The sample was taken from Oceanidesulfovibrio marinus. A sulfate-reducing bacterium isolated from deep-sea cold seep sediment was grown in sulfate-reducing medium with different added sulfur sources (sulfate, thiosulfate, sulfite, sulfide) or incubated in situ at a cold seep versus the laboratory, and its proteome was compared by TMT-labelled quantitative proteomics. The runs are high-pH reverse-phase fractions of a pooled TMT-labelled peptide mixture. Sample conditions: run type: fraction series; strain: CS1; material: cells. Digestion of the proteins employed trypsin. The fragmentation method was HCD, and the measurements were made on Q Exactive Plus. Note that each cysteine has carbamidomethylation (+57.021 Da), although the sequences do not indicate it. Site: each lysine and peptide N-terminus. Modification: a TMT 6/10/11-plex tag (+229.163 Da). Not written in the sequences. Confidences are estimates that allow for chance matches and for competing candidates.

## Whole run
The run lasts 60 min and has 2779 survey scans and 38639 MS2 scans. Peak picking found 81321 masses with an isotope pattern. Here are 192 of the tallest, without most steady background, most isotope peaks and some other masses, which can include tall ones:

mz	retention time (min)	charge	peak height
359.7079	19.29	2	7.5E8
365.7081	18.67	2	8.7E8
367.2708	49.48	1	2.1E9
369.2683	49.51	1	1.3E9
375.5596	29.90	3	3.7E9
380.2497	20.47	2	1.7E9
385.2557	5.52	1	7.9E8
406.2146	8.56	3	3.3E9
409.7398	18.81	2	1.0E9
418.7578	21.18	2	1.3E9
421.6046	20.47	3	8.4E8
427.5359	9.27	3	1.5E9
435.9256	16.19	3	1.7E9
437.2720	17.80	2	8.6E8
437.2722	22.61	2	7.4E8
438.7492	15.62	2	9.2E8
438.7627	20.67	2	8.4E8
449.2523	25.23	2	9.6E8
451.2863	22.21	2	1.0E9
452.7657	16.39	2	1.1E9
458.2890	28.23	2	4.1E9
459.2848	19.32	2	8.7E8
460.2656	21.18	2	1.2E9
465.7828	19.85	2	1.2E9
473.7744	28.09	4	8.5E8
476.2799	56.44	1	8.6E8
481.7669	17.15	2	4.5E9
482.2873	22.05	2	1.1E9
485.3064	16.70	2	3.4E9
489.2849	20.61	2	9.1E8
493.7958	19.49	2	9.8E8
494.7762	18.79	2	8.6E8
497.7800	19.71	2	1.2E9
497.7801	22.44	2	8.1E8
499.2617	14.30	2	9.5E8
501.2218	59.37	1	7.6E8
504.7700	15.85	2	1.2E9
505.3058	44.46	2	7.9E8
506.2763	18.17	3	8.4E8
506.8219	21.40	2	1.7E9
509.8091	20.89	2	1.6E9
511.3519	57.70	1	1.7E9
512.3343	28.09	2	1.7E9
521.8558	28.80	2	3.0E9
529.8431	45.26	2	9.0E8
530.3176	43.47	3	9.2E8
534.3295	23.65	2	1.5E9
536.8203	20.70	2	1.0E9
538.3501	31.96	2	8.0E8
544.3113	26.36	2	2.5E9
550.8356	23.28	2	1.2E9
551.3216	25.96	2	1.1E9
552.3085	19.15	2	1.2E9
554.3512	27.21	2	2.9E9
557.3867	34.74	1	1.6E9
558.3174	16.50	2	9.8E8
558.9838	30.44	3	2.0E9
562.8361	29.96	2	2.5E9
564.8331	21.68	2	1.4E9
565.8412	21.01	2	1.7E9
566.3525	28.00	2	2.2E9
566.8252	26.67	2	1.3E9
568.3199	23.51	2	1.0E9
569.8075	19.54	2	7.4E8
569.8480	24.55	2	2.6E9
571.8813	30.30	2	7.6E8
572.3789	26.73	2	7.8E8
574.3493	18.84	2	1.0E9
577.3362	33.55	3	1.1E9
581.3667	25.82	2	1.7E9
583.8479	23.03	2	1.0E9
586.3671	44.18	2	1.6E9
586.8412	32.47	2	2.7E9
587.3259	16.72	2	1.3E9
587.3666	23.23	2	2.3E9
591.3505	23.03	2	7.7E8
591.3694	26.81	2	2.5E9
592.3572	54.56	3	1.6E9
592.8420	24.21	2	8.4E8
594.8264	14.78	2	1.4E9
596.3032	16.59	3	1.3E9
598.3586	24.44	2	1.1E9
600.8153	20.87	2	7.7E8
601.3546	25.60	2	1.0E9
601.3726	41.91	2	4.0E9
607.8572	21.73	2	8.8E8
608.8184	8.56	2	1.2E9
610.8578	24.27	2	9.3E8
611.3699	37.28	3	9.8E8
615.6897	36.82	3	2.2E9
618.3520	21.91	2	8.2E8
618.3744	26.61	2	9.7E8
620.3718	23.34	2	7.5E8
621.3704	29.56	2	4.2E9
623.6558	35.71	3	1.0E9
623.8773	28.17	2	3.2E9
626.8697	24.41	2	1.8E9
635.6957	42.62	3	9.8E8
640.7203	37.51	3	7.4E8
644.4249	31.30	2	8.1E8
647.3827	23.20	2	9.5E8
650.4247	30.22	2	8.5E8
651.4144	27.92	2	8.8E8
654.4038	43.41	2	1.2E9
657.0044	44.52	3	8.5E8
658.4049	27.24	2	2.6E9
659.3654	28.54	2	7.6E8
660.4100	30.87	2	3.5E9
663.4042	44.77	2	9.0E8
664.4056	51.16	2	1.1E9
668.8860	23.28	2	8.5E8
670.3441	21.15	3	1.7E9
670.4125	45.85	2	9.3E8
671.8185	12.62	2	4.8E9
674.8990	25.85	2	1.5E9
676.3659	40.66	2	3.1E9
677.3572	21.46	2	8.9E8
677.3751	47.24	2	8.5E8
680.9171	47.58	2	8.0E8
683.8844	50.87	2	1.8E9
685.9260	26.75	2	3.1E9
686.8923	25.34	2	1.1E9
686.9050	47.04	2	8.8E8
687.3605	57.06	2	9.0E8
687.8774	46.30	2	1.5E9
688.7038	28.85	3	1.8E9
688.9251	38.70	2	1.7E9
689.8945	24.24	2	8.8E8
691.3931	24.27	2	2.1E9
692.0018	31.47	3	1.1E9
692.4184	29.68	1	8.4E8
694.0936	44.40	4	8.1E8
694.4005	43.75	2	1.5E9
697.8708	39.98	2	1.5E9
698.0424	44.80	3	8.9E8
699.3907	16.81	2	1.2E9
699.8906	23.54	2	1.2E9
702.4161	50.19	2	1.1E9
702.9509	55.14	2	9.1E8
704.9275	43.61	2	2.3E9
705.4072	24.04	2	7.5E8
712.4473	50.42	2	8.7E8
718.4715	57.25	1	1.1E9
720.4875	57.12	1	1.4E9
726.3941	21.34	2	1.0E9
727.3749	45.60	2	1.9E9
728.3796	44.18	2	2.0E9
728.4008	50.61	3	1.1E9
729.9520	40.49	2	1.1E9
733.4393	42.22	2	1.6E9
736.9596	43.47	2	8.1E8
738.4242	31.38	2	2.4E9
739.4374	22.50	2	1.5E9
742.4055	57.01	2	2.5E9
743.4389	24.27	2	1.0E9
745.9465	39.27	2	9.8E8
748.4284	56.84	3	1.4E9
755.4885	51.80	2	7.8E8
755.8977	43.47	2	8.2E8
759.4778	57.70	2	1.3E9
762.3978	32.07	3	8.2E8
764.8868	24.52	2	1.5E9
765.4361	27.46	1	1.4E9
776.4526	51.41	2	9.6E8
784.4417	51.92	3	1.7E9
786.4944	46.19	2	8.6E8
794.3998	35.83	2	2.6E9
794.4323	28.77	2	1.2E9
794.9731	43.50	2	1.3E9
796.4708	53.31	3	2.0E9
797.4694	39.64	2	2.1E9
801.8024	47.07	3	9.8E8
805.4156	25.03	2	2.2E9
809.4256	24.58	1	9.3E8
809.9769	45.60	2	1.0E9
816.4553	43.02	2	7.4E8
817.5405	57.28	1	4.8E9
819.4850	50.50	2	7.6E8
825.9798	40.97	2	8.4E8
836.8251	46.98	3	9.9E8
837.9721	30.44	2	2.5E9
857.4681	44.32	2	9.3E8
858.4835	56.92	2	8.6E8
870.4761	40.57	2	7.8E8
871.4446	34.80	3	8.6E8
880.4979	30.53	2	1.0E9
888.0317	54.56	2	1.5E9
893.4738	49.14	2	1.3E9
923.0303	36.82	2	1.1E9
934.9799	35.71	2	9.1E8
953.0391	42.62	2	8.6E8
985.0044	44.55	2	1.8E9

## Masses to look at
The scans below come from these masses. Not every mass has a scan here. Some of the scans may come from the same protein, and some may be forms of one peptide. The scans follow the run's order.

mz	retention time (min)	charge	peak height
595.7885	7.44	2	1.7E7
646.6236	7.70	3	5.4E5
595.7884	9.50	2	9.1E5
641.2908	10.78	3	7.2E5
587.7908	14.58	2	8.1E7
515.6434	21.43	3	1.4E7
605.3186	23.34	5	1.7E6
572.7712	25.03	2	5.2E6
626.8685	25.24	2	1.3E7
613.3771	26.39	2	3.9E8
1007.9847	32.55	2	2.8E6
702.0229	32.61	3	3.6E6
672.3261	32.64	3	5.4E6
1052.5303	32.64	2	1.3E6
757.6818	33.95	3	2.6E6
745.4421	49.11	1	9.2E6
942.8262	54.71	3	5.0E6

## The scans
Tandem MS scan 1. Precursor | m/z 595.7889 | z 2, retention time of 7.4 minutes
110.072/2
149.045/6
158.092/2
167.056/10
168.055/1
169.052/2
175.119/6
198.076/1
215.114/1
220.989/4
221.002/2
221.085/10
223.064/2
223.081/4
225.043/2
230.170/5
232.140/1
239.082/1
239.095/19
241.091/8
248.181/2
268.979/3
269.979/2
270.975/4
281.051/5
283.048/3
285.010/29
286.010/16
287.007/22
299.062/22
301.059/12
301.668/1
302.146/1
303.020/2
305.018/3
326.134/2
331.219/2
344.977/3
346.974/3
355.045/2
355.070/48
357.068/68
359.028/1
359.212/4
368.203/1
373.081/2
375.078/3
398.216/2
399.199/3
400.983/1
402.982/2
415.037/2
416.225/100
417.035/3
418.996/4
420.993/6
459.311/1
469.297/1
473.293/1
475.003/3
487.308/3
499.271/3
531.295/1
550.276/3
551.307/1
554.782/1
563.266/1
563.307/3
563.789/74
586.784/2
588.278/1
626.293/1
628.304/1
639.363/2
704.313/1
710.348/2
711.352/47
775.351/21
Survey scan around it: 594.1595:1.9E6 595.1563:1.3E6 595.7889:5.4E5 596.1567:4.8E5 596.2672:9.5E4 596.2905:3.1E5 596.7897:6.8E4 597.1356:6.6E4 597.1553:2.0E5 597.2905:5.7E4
Likeliest peptide: EGM[Oxidation]PDPSGR
Estimated probability: 95%
Source protein: Translation initiation factor IF-2 (infB, A0A6P1ZGM7)
Peak annotations:
y(1) +R	175.119
y(2) +G	232.140
y(4) +PS	416.225
y(6) +PD	628.304
b(1) +E	359.212
b(3) +GM[Oxidation]	563.266
b(5) +PD	775.351
y(1)-NH3	158.092
y(2)-NH3	215.114
y(3)-NH3	302.146
y(4)-H2O	398.216
y(4)-NH3	399.199
b(3)-CH4SO	499.271
b(5)-CH4SO	711.352
a(1)	331.219
p-CH4SO^2+	563.789
p-H2O^2+	586.784
intact tag	230.170

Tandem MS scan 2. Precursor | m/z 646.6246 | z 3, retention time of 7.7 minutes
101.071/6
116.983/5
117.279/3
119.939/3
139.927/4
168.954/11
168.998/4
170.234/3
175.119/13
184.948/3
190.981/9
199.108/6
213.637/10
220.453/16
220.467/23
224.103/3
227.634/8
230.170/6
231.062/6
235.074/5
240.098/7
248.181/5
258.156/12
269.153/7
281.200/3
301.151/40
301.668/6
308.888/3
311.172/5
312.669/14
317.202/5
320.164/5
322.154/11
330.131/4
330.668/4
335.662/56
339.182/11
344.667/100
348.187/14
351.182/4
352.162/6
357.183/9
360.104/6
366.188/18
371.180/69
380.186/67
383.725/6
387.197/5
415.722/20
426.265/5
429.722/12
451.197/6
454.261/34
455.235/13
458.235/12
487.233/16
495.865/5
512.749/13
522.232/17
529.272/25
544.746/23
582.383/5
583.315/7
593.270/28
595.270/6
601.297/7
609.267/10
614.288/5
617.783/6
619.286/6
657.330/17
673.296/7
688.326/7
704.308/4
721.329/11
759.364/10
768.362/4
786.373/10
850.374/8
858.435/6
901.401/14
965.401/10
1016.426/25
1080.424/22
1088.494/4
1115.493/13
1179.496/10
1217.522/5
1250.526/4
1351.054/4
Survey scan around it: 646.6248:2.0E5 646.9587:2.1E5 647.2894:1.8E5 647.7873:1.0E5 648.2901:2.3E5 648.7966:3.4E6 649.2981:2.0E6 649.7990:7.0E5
Likeliest peptide: SHM[Oxidation]SAVDDEQAAEM[Oxidation]R
Estimated probability: 99%
Source protein: Translation initiation factor IF-2 (infB, A0A6P1ZGM7)
Peak annotations:
y(1) +R	175.119
y(2) +M[Oxidation]	322.154
y(3) +E	451.197
y(4) +A	522.232
y(5) +A	593.270
y(6) +Q	721.329
y(7) +E	850.374
y(8) +D	965.401
y(9) +D	1080.424
y(10) +V	1179.496
y(11) +A	1250.526
b(1) +S	317.202
b(2) +H	454.261
b(2)^2+	227.634
b(3) +M[Oxidation]	601.297
b(3)^2+	301.151
b(4) +S	688.326
b(4)^2+	344.667
b(5) +A	759.364
b(5)^2+	380.186
b(6) +V	858.435
b(6)^2+	429.722
b(7)^2+ +D	487.233
b(8) +D	1088.494
b(8)^2+	544.746
b(9) +E	1217.522
b(9)^2+	609.267
b(10)^2+ +Q	673.296
y(2)-CH4SO	258.156
y(3)-CH4SO	387.197
y(4)-CH4SO	458.235
y(5)-CH4SO	529.272
y(6)-CH4SO	657.330
y(6)-NH3	704.308
y(6)-H2O^2+	352.162
y(7)-CH4SO	786.373
y(8)-CH4SO	901.401
y(9)-CH4SO	1016.426
y(10)-CH4SO	1115.493
b(4)-H2O^2+	335.662
b(5)-H2O^2+	371.180
a(2)	426.265
internal DD	231.062
internal M[Oxidation]S	235.074
internal VDD	330.131
internal DDE	360.104
Imm-Q	101.071
intact tag	230.170

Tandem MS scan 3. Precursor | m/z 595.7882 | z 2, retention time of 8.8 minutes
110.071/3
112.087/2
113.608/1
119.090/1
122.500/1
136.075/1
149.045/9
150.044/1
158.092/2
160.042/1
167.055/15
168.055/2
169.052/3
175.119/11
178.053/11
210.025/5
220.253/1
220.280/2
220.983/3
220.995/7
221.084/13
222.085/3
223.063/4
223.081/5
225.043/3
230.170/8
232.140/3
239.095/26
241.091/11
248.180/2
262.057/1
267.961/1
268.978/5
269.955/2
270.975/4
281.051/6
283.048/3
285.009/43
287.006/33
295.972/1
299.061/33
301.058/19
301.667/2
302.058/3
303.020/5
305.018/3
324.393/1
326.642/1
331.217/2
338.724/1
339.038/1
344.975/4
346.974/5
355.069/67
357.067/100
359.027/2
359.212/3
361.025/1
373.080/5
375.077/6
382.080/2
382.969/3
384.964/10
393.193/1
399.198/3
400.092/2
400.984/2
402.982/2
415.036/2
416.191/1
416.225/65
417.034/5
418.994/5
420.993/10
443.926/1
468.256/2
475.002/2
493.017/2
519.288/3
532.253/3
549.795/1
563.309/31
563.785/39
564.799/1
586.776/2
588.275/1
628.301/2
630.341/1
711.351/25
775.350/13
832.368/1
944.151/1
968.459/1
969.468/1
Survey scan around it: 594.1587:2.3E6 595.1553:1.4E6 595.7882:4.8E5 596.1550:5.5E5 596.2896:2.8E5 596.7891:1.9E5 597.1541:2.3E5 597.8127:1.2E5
The same precursor as scan 1. The peaks in common include scan 1's b(1), b(5), y(1), y(2), y(4) and y(6).
Likeliest peptide: EGM[Oxidation]PDPSGR
Estimated probability: 90%
Source protein: Translation initiation factor IF-2 (infB, A0A6P1ZGM7)
Peak annotations:
y(1) +R	175.119
y(2) +G	232.140
y(4) +PS	416.225
y(6) +PD	628.301
y(8) +GM[Oxidation]	832.368
b(1) +E	359.212
b(5)	775.350
y(1)-NH3	158.092
y(4)-NH3	399.198
b(5)-CH4SO	711.351
a(1)	331.217
p-CH4SO^2+	563.785
p-H2O^2+	586.776
Imm-R-NH3	112.087
intact tag	230.170

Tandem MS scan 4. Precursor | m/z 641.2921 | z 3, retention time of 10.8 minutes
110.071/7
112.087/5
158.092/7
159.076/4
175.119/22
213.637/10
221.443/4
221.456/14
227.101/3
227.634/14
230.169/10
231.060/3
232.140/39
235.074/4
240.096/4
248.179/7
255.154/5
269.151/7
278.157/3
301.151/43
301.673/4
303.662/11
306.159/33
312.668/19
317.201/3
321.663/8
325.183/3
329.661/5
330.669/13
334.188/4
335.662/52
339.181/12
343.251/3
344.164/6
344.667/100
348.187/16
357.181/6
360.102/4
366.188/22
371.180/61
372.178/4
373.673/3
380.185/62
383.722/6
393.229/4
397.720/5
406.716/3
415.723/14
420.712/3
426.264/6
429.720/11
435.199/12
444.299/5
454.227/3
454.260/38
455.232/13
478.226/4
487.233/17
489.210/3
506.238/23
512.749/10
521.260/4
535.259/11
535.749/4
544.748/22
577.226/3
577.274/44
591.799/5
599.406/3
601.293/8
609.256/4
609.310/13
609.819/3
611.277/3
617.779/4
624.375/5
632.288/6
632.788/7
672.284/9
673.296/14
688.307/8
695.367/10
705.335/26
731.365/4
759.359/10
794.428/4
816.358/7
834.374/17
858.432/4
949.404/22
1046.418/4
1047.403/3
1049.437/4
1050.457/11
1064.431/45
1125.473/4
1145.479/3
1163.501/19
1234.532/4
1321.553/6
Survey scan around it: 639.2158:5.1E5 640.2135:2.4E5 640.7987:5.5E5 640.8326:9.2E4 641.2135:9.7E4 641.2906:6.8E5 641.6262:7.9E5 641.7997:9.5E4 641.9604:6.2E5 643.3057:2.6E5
Relative to scan 2, the neutral mass is about 16.00 Da lighter. Recurring here: scan 2's b(5), b(5)^2+, b(6), b(6)^2+, b(7)^2+, b(8)^2+, b(10)^2+ and y(1). Shifted by that mass: that scan's y(2) to 306.159, y(3) to 435.199, y(4) to 506.238, y(5) to 577.274, y(6) to 705.335.
Likeliest peptide: SHM[Oxidation]SAVDDEQAAEMR
Estimated probability: 99%
Source protein: Translation initiation factor IF-2 (infB, A0A6P1ZGM7)
Peak annotations:
y(1) +R	175.119
y(2) +M	306.159
y(3) +E	435.199
y(4) +A	506.238
y(5) +A	577.274
y(6) +Q	705.335
y(7) +E	834.374
y(8) +D	949.404
y(9) +D	1064.431
y(10) +V	1163.501
y(11) +A	1234.532
b(1) +S	317.201
b(2) +H	454.260
b(2)^2+	227.634
b(3) +M[Oxidation]	601.293
b(3)^2+	301.151
b(4)^2+ +S	344.667
b(5) +A	759.359
b(5)^2+	380.185
b(6) +V	858.432
b(6)^2+	429.720
b(7)^2+ +D	487.233
b(8)^2+ +D	544.748
b(10)^2+ +EQ	673.296
y(1)-NH3	158.092
y(4)-NH3	489.210
y(6)-NH3	688.307
y(6)-H2O^2+	344.164
y(7)-H2O	816.358
y(9)-H2O	1046.418
y(9)-NH3	1047.403
y(10)-H2O	1145.479
y(11)-NH3^2+	609.256
b(4)-H2O^2+	335.662
b(5)-CH4SO	695.367
b(5)-H2O^2+	371.180
b(6)-H2O^2+	420.712
b(7)-H2O^2+	478.226
a(2)	426.264
a(5)	731.365
internal SA	159.076
internal DD	231.060
internal M[Oxidation]S	235.074
internal DDE	360.102
Imm-H	110.071
Imm-R-NH3	112.087
intact tag	230.169

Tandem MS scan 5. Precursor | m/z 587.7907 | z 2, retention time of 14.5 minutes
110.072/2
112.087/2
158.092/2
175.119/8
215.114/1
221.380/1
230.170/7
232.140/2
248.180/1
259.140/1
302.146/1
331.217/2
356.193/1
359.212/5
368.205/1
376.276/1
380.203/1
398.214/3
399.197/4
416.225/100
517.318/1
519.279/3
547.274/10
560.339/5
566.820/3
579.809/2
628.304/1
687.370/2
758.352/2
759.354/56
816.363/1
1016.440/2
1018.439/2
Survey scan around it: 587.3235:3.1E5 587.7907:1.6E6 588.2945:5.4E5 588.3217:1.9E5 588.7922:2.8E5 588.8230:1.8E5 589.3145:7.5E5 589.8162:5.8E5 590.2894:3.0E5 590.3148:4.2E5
Compared with scan 3, this peptide measures about 15.99 Da lighter. Recurring here: scan 3's b(1), y(1), y(2), y(4) and y(6). Moved by the same mass: that scan's b(5) to 759.354, y(8) to 816.363.
Likeliest peptide: EGMPDPSGR
Estimated probability: 95%
Source protein: Translation initiation factor IF-2 (infB, A0A6P1ZGM7)
Peak annotations:
y(1) +R	175.119
y(2) +G	232.140
y(4) +PS	416.225
y(6) +PD	628.304
y(8) +GM	816.363
b(1) +E	359.212
b(3) +GM	547.274
b(5) +PD	759.354
y(1)-NH3	158.092
y(2)-NH3	215.114
y(3)-NH3	302.146
y(4)-H2O	398.214
y(4)-NH3	399.197
a(1)	331.217
a(3)	519.279
Imm-R-NH3	112.087
intact tag	230.170

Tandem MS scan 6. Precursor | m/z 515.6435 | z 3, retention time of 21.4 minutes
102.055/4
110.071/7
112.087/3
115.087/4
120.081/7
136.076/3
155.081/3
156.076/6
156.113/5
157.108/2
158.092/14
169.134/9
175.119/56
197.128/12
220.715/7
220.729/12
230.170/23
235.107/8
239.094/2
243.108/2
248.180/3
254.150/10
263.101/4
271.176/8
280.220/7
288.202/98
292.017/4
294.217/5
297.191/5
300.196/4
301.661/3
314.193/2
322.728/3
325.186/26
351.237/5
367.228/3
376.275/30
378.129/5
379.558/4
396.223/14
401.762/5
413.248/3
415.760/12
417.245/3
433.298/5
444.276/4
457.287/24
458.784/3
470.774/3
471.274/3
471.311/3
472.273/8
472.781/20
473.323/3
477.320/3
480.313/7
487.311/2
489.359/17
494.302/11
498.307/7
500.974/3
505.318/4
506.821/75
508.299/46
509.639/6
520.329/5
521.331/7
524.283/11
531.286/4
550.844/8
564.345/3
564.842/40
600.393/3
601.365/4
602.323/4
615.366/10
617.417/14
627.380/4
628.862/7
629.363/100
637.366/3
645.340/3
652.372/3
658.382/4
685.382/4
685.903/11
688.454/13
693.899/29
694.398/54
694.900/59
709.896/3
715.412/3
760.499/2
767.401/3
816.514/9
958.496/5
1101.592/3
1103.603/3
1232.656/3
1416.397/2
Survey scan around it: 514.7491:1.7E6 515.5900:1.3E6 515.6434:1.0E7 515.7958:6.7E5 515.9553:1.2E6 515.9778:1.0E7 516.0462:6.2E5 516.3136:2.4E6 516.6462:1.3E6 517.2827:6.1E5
Likeliest peptide: KGGENALELR
Estimated probability: 99%
Source protein: succinate dehydrogenase (E8L03_11955, A0ABX6NIT3)
Peak annotations:
y(1) +R	175.119
y(2) +L	288.202
y(3) +E	417.245
y(5) +AL	601.365
y(6) +N	715.412
y(9) +GGE	958.496
b(1)^2+ +K	294.217
b(2)^2+ +G	322.728
b(3)^2+ +G	351.237
b(4)^2+ +E	415.760
b(5)^2+ +N	472.781
b(6)^2+ +A	508.299
b(7)^2+ +L	564.842
b(8)^2+ +E	629.363
b(9)^2+ +L	685.903
y(1)-H2O	157.108
y(1)-NH3	158.092
y(2)-NH3	271.176
p-H2O^3+	509.639
Imm-E	102.055
Imm-R-NH3	112.087
intact tag	230.170

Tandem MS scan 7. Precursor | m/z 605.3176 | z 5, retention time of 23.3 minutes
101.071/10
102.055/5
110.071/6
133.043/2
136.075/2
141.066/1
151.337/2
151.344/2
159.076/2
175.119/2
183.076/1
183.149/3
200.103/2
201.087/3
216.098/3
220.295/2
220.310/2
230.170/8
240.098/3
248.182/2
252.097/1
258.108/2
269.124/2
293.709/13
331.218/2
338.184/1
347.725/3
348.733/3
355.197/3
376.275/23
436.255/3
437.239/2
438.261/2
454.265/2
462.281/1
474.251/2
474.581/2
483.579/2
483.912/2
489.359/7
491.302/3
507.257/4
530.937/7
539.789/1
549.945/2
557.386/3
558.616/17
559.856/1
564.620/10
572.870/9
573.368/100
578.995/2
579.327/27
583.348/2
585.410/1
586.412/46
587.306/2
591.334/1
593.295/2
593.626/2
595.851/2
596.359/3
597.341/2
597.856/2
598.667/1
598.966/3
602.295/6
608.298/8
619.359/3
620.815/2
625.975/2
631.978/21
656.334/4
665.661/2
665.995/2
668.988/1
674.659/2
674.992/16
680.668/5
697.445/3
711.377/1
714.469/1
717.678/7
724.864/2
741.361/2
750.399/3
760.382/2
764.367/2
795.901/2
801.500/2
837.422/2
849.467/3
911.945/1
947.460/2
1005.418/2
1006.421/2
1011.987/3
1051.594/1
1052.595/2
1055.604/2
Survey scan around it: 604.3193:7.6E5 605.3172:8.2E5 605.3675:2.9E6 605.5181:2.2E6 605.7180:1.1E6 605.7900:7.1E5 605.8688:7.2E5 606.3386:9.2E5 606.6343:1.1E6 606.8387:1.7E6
Likeliest peptide: RPQFDTEHAHAATMAEQASQPLK
Estimated probability: 99%
Source protein: Translation initiation factor IF-2 (infB, A0A6P1ZGM7)
Peak annotations:
y(1) +K	376.275
y(2) +L	489.359
y(3) +P	586.412
y(3)^2+	293.709
y(4) +Q	714.469
y(5) +S	801.500
b(5)^2+	437.239
b(8)^2+ +TEH	620.815
b(9)^2+ +A	656.334
b(10)^2+ +H	724.864
b(10)^3+	483.579
b(11)^2+ +A	760.382
b(11)^3+	507.257
b(12)^2+ +A	795.901
b(12)^3+	530.937
b(13)^3+ +T	564.620
b(14)^2+ +M	911.945
b(14)^3+	608.298
b(15)^2+ +A	947.460
b(15)^3+	631.978
b(16)^2+ +E	1011.987
b(16)^3+	674.992
b(17)^3+ +Q	717.678
b(18)^3+ +A	741.361
y(4)-NH3	697.445
b(13)-H2O^2+	837.422
Imm-Q	101.071
Imm-E	102.055
Imm-H	110.071
intact tag	230.170
b(10)^3+ isotope	483.912

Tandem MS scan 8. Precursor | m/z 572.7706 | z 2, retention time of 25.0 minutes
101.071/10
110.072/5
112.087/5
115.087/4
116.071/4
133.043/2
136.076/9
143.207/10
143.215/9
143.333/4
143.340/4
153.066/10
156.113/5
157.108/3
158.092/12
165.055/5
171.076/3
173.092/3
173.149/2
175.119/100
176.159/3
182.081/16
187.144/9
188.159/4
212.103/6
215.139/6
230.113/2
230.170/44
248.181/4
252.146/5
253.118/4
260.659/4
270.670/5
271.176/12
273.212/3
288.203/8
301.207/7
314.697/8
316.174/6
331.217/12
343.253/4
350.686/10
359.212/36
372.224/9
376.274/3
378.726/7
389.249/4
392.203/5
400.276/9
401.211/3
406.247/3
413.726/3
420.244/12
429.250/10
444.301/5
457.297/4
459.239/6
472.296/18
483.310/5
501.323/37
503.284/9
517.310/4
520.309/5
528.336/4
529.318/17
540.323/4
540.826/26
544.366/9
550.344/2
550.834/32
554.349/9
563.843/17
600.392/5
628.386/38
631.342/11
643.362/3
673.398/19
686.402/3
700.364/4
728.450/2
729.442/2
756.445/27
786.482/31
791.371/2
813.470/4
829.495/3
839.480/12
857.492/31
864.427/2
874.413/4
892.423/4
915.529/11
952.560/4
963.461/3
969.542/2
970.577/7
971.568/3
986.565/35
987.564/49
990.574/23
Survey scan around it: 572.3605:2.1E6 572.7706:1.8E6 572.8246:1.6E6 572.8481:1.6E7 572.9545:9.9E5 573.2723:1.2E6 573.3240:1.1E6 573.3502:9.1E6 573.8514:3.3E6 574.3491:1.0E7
Likeliest peptide: LCQCTAY
Estimated probability: 65%
Also possible: another sequence or form 35%
Source protein: succinate dehydrogenase (E8L03_11955, A0ABX6NIT3), if the peptide is right
Peak annotations:
y(1) +Y	182.081
y(2) +A	253.118
b(1) +L	343.253
b(2) +C	503.284
b(3) +Q	631.342
b(4) +C	791.371
b(5) +T	892.423
b(6) +A	963.461
b(5)-H2O	874.413
a(5)	864.427
Imm-Q	101.071
Imm-C(cam)	133.043
Imm-Y	136.076
intact tag	230.170

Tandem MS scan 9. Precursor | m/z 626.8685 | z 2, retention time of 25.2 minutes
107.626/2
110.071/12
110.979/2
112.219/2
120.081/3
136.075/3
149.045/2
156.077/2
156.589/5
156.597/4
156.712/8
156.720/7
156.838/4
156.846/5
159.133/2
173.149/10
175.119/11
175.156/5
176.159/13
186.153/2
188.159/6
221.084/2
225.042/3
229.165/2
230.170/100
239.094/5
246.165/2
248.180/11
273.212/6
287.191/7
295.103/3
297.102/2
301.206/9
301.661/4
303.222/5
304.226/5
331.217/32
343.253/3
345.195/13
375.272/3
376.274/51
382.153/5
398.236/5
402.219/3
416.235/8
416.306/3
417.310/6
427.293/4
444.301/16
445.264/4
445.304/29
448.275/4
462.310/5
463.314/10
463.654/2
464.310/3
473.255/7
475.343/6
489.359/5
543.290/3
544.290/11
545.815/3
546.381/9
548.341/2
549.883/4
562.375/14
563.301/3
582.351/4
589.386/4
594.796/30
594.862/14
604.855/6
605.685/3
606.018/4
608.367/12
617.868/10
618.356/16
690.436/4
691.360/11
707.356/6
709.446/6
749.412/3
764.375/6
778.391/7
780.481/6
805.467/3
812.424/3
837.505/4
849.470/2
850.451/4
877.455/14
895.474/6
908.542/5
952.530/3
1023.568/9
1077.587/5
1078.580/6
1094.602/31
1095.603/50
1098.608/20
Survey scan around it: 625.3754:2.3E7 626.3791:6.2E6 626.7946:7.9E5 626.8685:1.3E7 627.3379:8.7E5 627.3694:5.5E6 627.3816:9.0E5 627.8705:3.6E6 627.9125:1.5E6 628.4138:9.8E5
Likeliest peptide: DGAAYGLK
Estimated probability: 99%
Source protein: succinate dehydrogenase (E8L03_11955, A0ABX6NIT3)
Peak annotations:
y(1) +K	376.274
y(2) +L	489.359
y(3) +G	546.381
y(4) +Y	709.446
y(5) +A	780.481
y(7) +GA	908.542
b(1) +D	345.195
b(2) +G	402.219
b(3) +A	473.255
b(4) +A	544.290
b(5) +Y	707.356
b(6) +G	764.375
b(7) +L	877.455
a(3)	445.264
a(7)	849.470
p-H2O^2+	617.868
p-NH3^2+	618.356
Imm-Y	136.075
intact tag	230.170
Likely interfering peptide: GEFTNVK/2 at m/z 626.87, with b(2) 416.235, y(2) 475.343, b(3) 563.301, y(3) 589.386, y(4) 690.436, b(5) 778.391, y(5) 837.505

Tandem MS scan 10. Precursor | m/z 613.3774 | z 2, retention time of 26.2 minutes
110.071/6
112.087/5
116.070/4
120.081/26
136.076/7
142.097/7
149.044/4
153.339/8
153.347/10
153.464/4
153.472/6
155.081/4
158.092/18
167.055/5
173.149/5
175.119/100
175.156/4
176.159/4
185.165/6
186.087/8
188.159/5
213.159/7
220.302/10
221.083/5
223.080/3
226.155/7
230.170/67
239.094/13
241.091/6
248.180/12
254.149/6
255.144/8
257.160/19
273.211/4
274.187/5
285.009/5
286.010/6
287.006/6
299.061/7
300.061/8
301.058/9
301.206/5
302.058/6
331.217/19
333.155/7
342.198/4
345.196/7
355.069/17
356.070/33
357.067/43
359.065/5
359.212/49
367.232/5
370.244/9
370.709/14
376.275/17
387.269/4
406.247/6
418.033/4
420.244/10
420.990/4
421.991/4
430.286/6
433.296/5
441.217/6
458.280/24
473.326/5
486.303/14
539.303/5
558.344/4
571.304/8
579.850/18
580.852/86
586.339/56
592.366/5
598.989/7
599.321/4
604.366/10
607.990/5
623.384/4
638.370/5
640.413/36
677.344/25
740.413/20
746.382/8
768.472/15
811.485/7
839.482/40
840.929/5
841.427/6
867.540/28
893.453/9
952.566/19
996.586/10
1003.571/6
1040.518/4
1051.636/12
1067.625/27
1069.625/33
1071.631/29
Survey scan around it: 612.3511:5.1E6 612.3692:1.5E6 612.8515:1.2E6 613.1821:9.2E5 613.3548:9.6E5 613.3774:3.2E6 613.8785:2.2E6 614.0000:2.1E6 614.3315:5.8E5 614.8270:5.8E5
Likeliest peptide: EVQPGVIVR
Estimated probability: 99%
Source protein: Translation initiation factor IF-2 (infB, A0A6P1ZGM7)
Peak annotations:
y(1) +R	175.119
y(2) +V	274.187
y(3) +I	387.269
y(6) +PGV	640.413
y(7) +Q	768.472
y(8) +V	867.540
b(1) +E	359.212
b(2) +V	458.280
b(3) +Q	586.339
b(5) +PG	740.413
b(6) +V	839.482
b(7) +I	952.566
b(8) +V	1051.636
y(1)-NH3	158.092
y(2)-NH3	257.160
y(3)-NH3	370.244
y(6)-NH3	623.384
a(1)	331.217
a(2)	430.286
a(3)	558.344
a(6)	811.485
p-H2O^2+	604.366
internal PGV	254.149
internal PGVI	367.232
Imm-R-NH3	112.087
intact tag	230.170

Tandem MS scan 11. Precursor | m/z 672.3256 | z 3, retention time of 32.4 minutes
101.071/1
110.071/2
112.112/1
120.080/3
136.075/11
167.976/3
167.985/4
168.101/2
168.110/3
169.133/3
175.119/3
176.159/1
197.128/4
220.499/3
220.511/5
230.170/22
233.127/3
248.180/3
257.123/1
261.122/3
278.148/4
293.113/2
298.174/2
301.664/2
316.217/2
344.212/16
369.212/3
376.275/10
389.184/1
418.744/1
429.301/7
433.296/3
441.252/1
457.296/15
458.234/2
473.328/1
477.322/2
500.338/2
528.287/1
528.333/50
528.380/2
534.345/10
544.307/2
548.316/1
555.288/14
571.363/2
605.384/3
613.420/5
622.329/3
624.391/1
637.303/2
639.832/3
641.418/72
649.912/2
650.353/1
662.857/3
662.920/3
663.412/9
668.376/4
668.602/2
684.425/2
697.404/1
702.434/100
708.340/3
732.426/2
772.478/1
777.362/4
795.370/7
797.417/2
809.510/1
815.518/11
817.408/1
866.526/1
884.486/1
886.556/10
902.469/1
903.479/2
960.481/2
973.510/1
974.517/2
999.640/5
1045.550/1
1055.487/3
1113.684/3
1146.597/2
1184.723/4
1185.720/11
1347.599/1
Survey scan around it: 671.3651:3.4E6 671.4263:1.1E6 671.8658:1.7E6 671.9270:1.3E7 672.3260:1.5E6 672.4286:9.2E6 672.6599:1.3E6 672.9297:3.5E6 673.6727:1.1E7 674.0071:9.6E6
Likeliest peptide: YEDASPYYELPPGER
Estimated probability: 90%
Source protein: succinate dehydrogenase (E8L03_11955, A0ABX6NIT3)
Peak annotations:
y(1) +R	175.119
y(4) +PGE	458.234
y(5) +P	555.288
y(5)^2+	278.148
y(6) +L	668.376
y(7) +E	797.417
y(8) +Y	960.481
b(3) +YED	637.303
b(4) +A	708.340
b(5) +S	795.370
b(7) +PY	1055.487
b(9) +YE	1347.599
b(5)-H2O	777.362
Imm-Y	136.075
intact tag	230.170

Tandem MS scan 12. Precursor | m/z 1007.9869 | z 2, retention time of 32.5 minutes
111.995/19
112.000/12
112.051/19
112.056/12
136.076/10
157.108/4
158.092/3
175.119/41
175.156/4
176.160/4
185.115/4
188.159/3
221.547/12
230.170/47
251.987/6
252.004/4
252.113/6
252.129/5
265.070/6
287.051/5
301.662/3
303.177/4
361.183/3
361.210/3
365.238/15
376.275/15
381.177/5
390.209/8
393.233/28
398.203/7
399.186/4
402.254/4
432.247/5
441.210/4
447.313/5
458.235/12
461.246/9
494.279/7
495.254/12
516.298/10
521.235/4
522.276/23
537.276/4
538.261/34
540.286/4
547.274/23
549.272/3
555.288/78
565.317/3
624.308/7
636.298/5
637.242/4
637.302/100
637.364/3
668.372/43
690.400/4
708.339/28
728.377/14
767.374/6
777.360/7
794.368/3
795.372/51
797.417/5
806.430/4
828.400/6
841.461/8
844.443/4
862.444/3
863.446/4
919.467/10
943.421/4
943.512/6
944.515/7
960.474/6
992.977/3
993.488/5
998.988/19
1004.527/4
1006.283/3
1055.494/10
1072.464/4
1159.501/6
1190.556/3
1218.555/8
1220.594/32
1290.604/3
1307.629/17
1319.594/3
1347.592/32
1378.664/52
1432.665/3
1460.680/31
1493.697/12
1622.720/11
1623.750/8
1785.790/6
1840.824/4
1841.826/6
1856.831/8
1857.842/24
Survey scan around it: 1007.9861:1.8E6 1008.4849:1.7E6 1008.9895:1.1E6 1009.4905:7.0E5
The same neutral mass as scan 11, at another charge and at about the same time. Recurring here: that scan's b(7), b(9), y(1), y(4), y(5), y(6), y(7) and y(8).
Likeliest peptide: YEDASPYYELPPGER
Estimated probability: 99%
Source protein: succinate dehydrogenase (E8L03_11955, A0ABX6NIT3)
Peak annotations:
y(1) +R	175.119
y(3) +GE	361.183
y(4) +P	458.235
y(5) +P	555.288
y(6) +L	668.372
y(7) +E	797.417
y(8) +Y	960.474
y(10) +PY	1220.594
y(11) +S	1307.629
y(12) +A	1378.664
y(13) +D	1493.697
y(14) +E	1622.720
b(1) +Y	393.233
b(2) +E	522.276
b(3) +D	637.302
b(4) +A	708.339
b(5) +S	795.372
b(7) +PY	1055.494
b(8) +Y	1218.555
b(9) +E	1347.592
b(10) +L	1460.680
y(1)-H2O	157.108
y(1)-NH3	158.092
y(4)-NH3	441.210
y(5)-H2O	537.276
y(5)-NH3	538.261
y(7)-H2O^2+	390.209
y(11)-NH3	1290.604
b(5)-H2O	777.360
a(1)	365.238
a(2)	494.279
a(5)	767.374
a(8)	1190.556
a(9)	1319.594
internal PPGE	381.177
Imm-Y	136.076
intact tag	230.170

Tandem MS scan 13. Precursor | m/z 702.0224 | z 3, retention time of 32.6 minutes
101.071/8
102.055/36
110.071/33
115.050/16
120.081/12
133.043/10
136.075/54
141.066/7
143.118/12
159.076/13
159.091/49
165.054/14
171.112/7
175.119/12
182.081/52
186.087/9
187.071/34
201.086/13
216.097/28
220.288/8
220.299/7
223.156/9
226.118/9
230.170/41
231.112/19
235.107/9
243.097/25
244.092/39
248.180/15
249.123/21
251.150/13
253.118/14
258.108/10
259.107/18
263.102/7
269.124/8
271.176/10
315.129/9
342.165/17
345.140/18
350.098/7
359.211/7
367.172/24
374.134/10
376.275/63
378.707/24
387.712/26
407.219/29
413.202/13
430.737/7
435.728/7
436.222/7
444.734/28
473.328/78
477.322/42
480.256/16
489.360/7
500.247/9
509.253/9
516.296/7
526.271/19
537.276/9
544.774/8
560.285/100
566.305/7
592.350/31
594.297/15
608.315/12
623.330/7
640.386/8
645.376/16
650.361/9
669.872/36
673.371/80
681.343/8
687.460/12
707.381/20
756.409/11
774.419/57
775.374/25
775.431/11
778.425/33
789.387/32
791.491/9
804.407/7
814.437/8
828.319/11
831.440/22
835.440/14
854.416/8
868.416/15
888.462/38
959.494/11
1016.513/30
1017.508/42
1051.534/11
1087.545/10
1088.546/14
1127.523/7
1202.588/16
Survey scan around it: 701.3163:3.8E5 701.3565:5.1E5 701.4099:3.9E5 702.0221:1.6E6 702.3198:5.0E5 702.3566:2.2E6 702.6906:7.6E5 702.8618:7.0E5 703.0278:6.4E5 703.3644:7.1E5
Likeliest peptide: ESNITGGEAGGITQHIGAY
Estimated probability: 99%
Source protein: Translation initiation factor IF-2 (infB, A0A6P1ZGM7)
Peak annotations:
y(1) +Y	182.081
y(2) +A	253.118
y(7)	789.387
y(9) +GI	959.494
y(10) +G	1016.513
y(11) +A	1087.545
b(1) +E	359.211
b(3) +SN	560.285
b(4) +I	673.371
b(5) +T	774.419
b(6) +G	831.440
b(7) +G	888.462
b(8) +E	1017.508
b(9) +A	1088.546
b(11) +GG	1202.588
y(2)-H2O	235.107
y(10)-NH3^2+	500.247
b(5)-H2O	756.409
a(4)	645.376
internal AGG	186.087
internal TGG	216.097
internal GGE	244.092
internal GEA	258.108
internal GGEA	315.129
internal TGGE	345.140
internal TQH	367.172
internal ITQH	480.256
Imm-Q	101.071
Imm-E	102.055
Imm-H	110.071
Imm-Y	136.075
intact tag	230.170

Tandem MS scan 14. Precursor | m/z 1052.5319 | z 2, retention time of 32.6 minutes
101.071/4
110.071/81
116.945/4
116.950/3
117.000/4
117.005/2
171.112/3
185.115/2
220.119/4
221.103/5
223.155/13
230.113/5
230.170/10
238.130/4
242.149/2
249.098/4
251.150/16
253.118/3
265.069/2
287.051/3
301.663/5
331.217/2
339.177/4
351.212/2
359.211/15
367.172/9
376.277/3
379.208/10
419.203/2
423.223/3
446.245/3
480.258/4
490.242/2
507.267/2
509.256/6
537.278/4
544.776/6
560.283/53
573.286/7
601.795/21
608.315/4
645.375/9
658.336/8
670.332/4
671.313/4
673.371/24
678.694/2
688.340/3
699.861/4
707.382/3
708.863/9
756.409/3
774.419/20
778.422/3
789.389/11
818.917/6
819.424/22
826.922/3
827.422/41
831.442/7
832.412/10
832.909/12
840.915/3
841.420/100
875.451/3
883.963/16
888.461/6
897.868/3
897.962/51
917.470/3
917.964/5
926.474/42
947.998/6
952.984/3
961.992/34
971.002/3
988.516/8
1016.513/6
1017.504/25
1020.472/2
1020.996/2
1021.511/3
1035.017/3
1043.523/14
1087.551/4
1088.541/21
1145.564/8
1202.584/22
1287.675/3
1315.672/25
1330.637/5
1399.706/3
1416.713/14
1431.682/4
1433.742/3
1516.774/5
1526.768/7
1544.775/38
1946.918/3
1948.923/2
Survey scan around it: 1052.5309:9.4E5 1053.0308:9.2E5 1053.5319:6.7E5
The same neutral mass as scan 13, at another charge and at about the same time. Recurring here: that scan's b(7), b(8), b(9), b(11), y(2), y(7), y(10) and y(11).
Likeliest peptide: ESNITGGEAGGITQHIGAY
Estimated probability: 99%
Source protein: Translation initiation factor IF-2 (infB, A0A6P1ZGM7)
Peak annotations:
y(2) +AY	253.118
y(4) +IG	423.223
y(6) +QH	688.340
y(7) +T	789.389
y(10) +GGI	1016.513
y(11) +A	1087.551
y(14) +GGE	1330.637
y(15) +T	1431.682
b(1) +E	359.211
b(2) +S	446.245
b(3) +N	560.283
b(4) +I	673.371
b(5) +T	774.419
b(6) +G	831.442
b(7) +G	888.461
b(8) +E	1017.504
b(9) +A	1088.541
b(10) +G	1145.564
b(11) +G	1202.584
b(12) +I	1315.672
b(13) +T	1416.713
b(14) +Q	1544.775
b(15)^2+ +H	841.420
b(16)^2+ +I	897.962
b(17)^2+ +G	926.474
b(18)^2+ +A	961.992
y(6)-NH3	671.313
b(5)-H2O	756.409
b(14)-H2O	1526.768
b(15)-H2O^2+	832.412
b(15)-NH3^2+	832.909
b(17)-H2O^2+	917.470
b(17)-NH3^2+	917.964
b(18)-H2O^2+	952.984
a(1)	331.217
a(4)	645.375
a(12)	1287.675
a(14)	1516.774
p-H2O^2+	1043.523
internal GI	171.112
internal HI-CO	223.155
internal TQ	230.113
internal IGA	242.149
internal HI	251.150
internal TQH	367.172
internal QHI	379.208
internal ITQH	480.258
Imm-Q	101.071
Imm-H	110.071
intact tag	230.170

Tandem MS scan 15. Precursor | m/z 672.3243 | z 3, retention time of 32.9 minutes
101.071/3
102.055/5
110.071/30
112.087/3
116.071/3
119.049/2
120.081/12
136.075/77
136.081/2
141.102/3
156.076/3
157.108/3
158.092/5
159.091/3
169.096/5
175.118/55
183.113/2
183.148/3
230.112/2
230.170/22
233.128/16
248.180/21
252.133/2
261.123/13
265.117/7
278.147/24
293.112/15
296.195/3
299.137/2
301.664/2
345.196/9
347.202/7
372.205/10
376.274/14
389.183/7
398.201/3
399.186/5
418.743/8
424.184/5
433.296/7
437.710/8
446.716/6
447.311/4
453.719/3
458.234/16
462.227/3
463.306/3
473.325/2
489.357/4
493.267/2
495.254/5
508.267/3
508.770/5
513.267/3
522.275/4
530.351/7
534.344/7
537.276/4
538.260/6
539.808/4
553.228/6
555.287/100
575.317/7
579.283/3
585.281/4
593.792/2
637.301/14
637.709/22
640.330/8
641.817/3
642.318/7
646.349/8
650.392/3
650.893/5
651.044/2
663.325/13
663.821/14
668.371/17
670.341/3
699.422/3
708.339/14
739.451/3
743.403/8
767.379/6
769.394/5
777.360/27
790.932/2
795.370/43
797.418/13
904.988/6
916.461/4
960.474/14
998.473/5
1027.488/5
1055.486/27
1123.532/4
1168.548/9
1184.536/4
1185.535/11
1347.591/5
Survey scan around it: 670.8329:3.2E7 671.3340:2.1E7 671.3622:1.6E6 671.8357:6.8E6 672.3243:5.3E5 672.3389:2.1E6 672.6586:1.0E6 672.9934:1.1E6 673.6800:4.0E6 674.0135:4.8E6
The same precursor as scan 11. Shared peaks include scan 11's b(9), y(1), y(4), y(5), y(5)^2+, y(6), y(7) and y(8).
Likeliest peptide: YEDASPYYELPPGER
Estimated probability: 99%
Source protein: succinate dehydrogenase (E8L03_11955, A0ABX6NIT3)
Peak annotations:
y(1) +R	175.118
y(4) +PGE	458.234
y(5) +P	555.287
y(5)^2+	278.147
y(6) +L	668.371
y(7) +E	797.418
y(8) +Y	960.474
y(9) +Y	1123.532
b(2) +YE	522.275
b(3) +D	637.301
b(4) +A	708.339
b(5) +S	795.370
b(7) +PY	1055.486
b(9) +YE	1347.591
y(1)-H2O	157.108
y(1)-NH3	158.092
y(5)-H2O	537.276
y(5)-NH3	538.260
b(5)-H2O	777.360
a(5)	767.379
a(7)	1027.488
internal PY-CO	233.128
internal PPG	252.133
internal PY	261.123
internal YE-CO	265.117
internal YE	293.112
internal PYY	424.184
internal PYYE	553.228
Imm-E	102.055
Imm-R-NH3	112.087
Imm-Y	136.075
intact tag	230.170

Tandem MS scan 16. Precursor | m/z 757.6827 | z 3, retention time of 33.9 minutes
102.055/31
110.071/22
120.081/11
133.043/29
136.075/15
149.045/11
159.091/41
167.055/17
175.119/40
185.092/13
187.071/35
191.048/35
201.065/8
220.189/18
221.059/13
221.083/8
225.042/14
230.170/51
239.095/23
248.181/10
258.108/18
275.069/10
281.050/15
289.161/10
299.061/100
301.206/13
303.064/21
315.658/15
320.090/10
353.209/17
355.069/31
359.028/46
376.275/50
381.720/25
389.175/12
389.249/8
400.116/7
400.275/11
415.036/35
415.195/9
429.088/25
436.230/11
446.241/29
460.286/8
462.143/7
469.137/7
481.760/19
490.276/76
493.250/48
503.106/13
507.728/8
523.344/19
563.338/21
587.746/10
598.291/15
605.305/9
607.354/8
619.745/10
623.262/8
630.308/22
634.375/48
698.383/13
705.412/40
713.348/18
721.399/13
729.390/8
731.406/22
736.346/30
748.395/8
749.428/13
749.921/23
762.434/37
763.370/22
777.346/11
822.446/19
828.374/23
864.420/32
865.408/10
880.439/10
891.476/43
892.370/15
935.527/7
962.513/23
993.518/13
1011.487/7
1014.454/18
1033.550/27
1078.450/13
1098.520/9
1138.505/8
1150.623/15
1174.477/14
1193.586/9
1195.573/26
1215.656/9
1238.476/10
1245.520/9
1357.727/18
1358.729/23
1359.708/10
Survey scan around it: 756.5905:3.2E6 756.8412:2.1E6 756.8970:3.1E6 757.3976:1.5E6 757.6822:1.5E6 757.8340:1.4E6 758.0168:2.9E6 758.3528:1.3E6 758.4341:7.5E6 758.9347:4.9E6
Likeliest peptide: GLYAAGEAACWDM[Oxidation]HGFNR
Estimated probability: 99%
Source protein: succinate dehydrogenase (E8L03_11955, A0ABX6NIT3)
Peak annotations:
y(1) +R	175.119
y(2) +N	289.161
y(3) +F	436.230
y(4) +G	493.250
y(5) +H	630.308
y(5)^2+	315.658
y(6) +M[Oxidation]	777.346
y(6)^2+	389.175
y(7) +D	892.370
y(8) +W	1078.450
y(9) +C	1238.476
y(9)^2+	619.745
b(2) +GL	400.275
b(3) +Y	563.338
b(4) +A	634.375
b(5) +A	705.412
b(6) +G	762.434
b(7) +E	891.476
b(8) +A	962.513
b(9) +A	1033.550
b(10) +C	1193.586
y(6)-CH4SO	713.348
y(7)-CH4SO	828.374
y(8)-CH4SO	1014.454
y(9)-CH4SO	1174.477
y(9)-CH4SO^2+	587.746
y(10)-CH4SO	1245.520
p-CH4SO^3+	736.346
internal AGE	258.108
internal CWD	462.143
Imm-E	102.055
Imm-H	110.071
Imm-F	120.081
Imm-C(cam)	133.043
Imm-Y	136.075
Imm-W	159.091
intact tag	230.170

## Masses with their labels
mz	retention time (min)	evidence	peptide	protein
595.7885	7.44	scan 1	EGM[Oxidation]PDPSGR	infB
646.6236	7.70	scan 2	SHM[Oxidation]SAVDDEQAAEM[Oxidation]R	infB
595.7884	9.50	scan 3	EGM[Oxidation]PDPSGR	infB
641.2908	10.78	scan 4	SHM[Oxidation]SAVDDEQAAEMR	infB
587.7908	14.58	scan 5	EGMPDPSGR	infB
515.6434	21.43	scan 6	KGGENALELR	succinate dehydrogenase (A0ABX6NIT3)
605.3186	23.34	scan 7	RPQFDTEHAHAATMAEQASQPLK	infB
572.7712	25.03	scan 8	LCQCTAY (uncertain)	succinate dehydrogenase (A0ABX6NIT3), if the peptide is right
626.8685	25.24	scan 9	DGAAYGLK	succinate dehydrogenase (A0ABX6NIT3)
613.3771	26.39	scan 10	EVQPGVIVR	infB
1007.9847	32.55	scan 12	YEDASPYYELPPGER	succinate dehydrogenase (A0ABX6NIT3)
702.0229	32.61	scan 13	ESNITGGEAGGITQHIGAY	infB
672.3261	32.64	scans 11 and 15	YEDASPYYELPPGER	succinate dehydrogenase (A0ABX6NIT3)
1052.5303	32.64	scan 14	ESNITGGEAGGITQHIGAY	infB
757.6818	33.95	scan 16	GLYAAGEAACWDM[Oxidation]HGFNR	succinate dehydrogenase (A0ABX6NIT3)
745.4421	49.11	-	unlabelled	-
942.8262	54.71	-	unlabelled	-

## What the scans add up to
- Scans 1, 2, 3, 4, 5, 7, 10, 13 and 14: 5 peptides of Translation initiation factor IF-2 (infB, A0A6P1ZGM7). These scans cover residues 32-46, 63-71, 287-295, 368-390 and 499-517 of its 976 residues.
- Scans 6, 9, 11, 12, 15 and 16: 4 peptides of succinate dehydrogenase (E8L03_11955, A0ABX6NIT3). These scans cover residues 380-405, 460-469 and 581-595 of its 629 residues. Scan 8 may belong here too.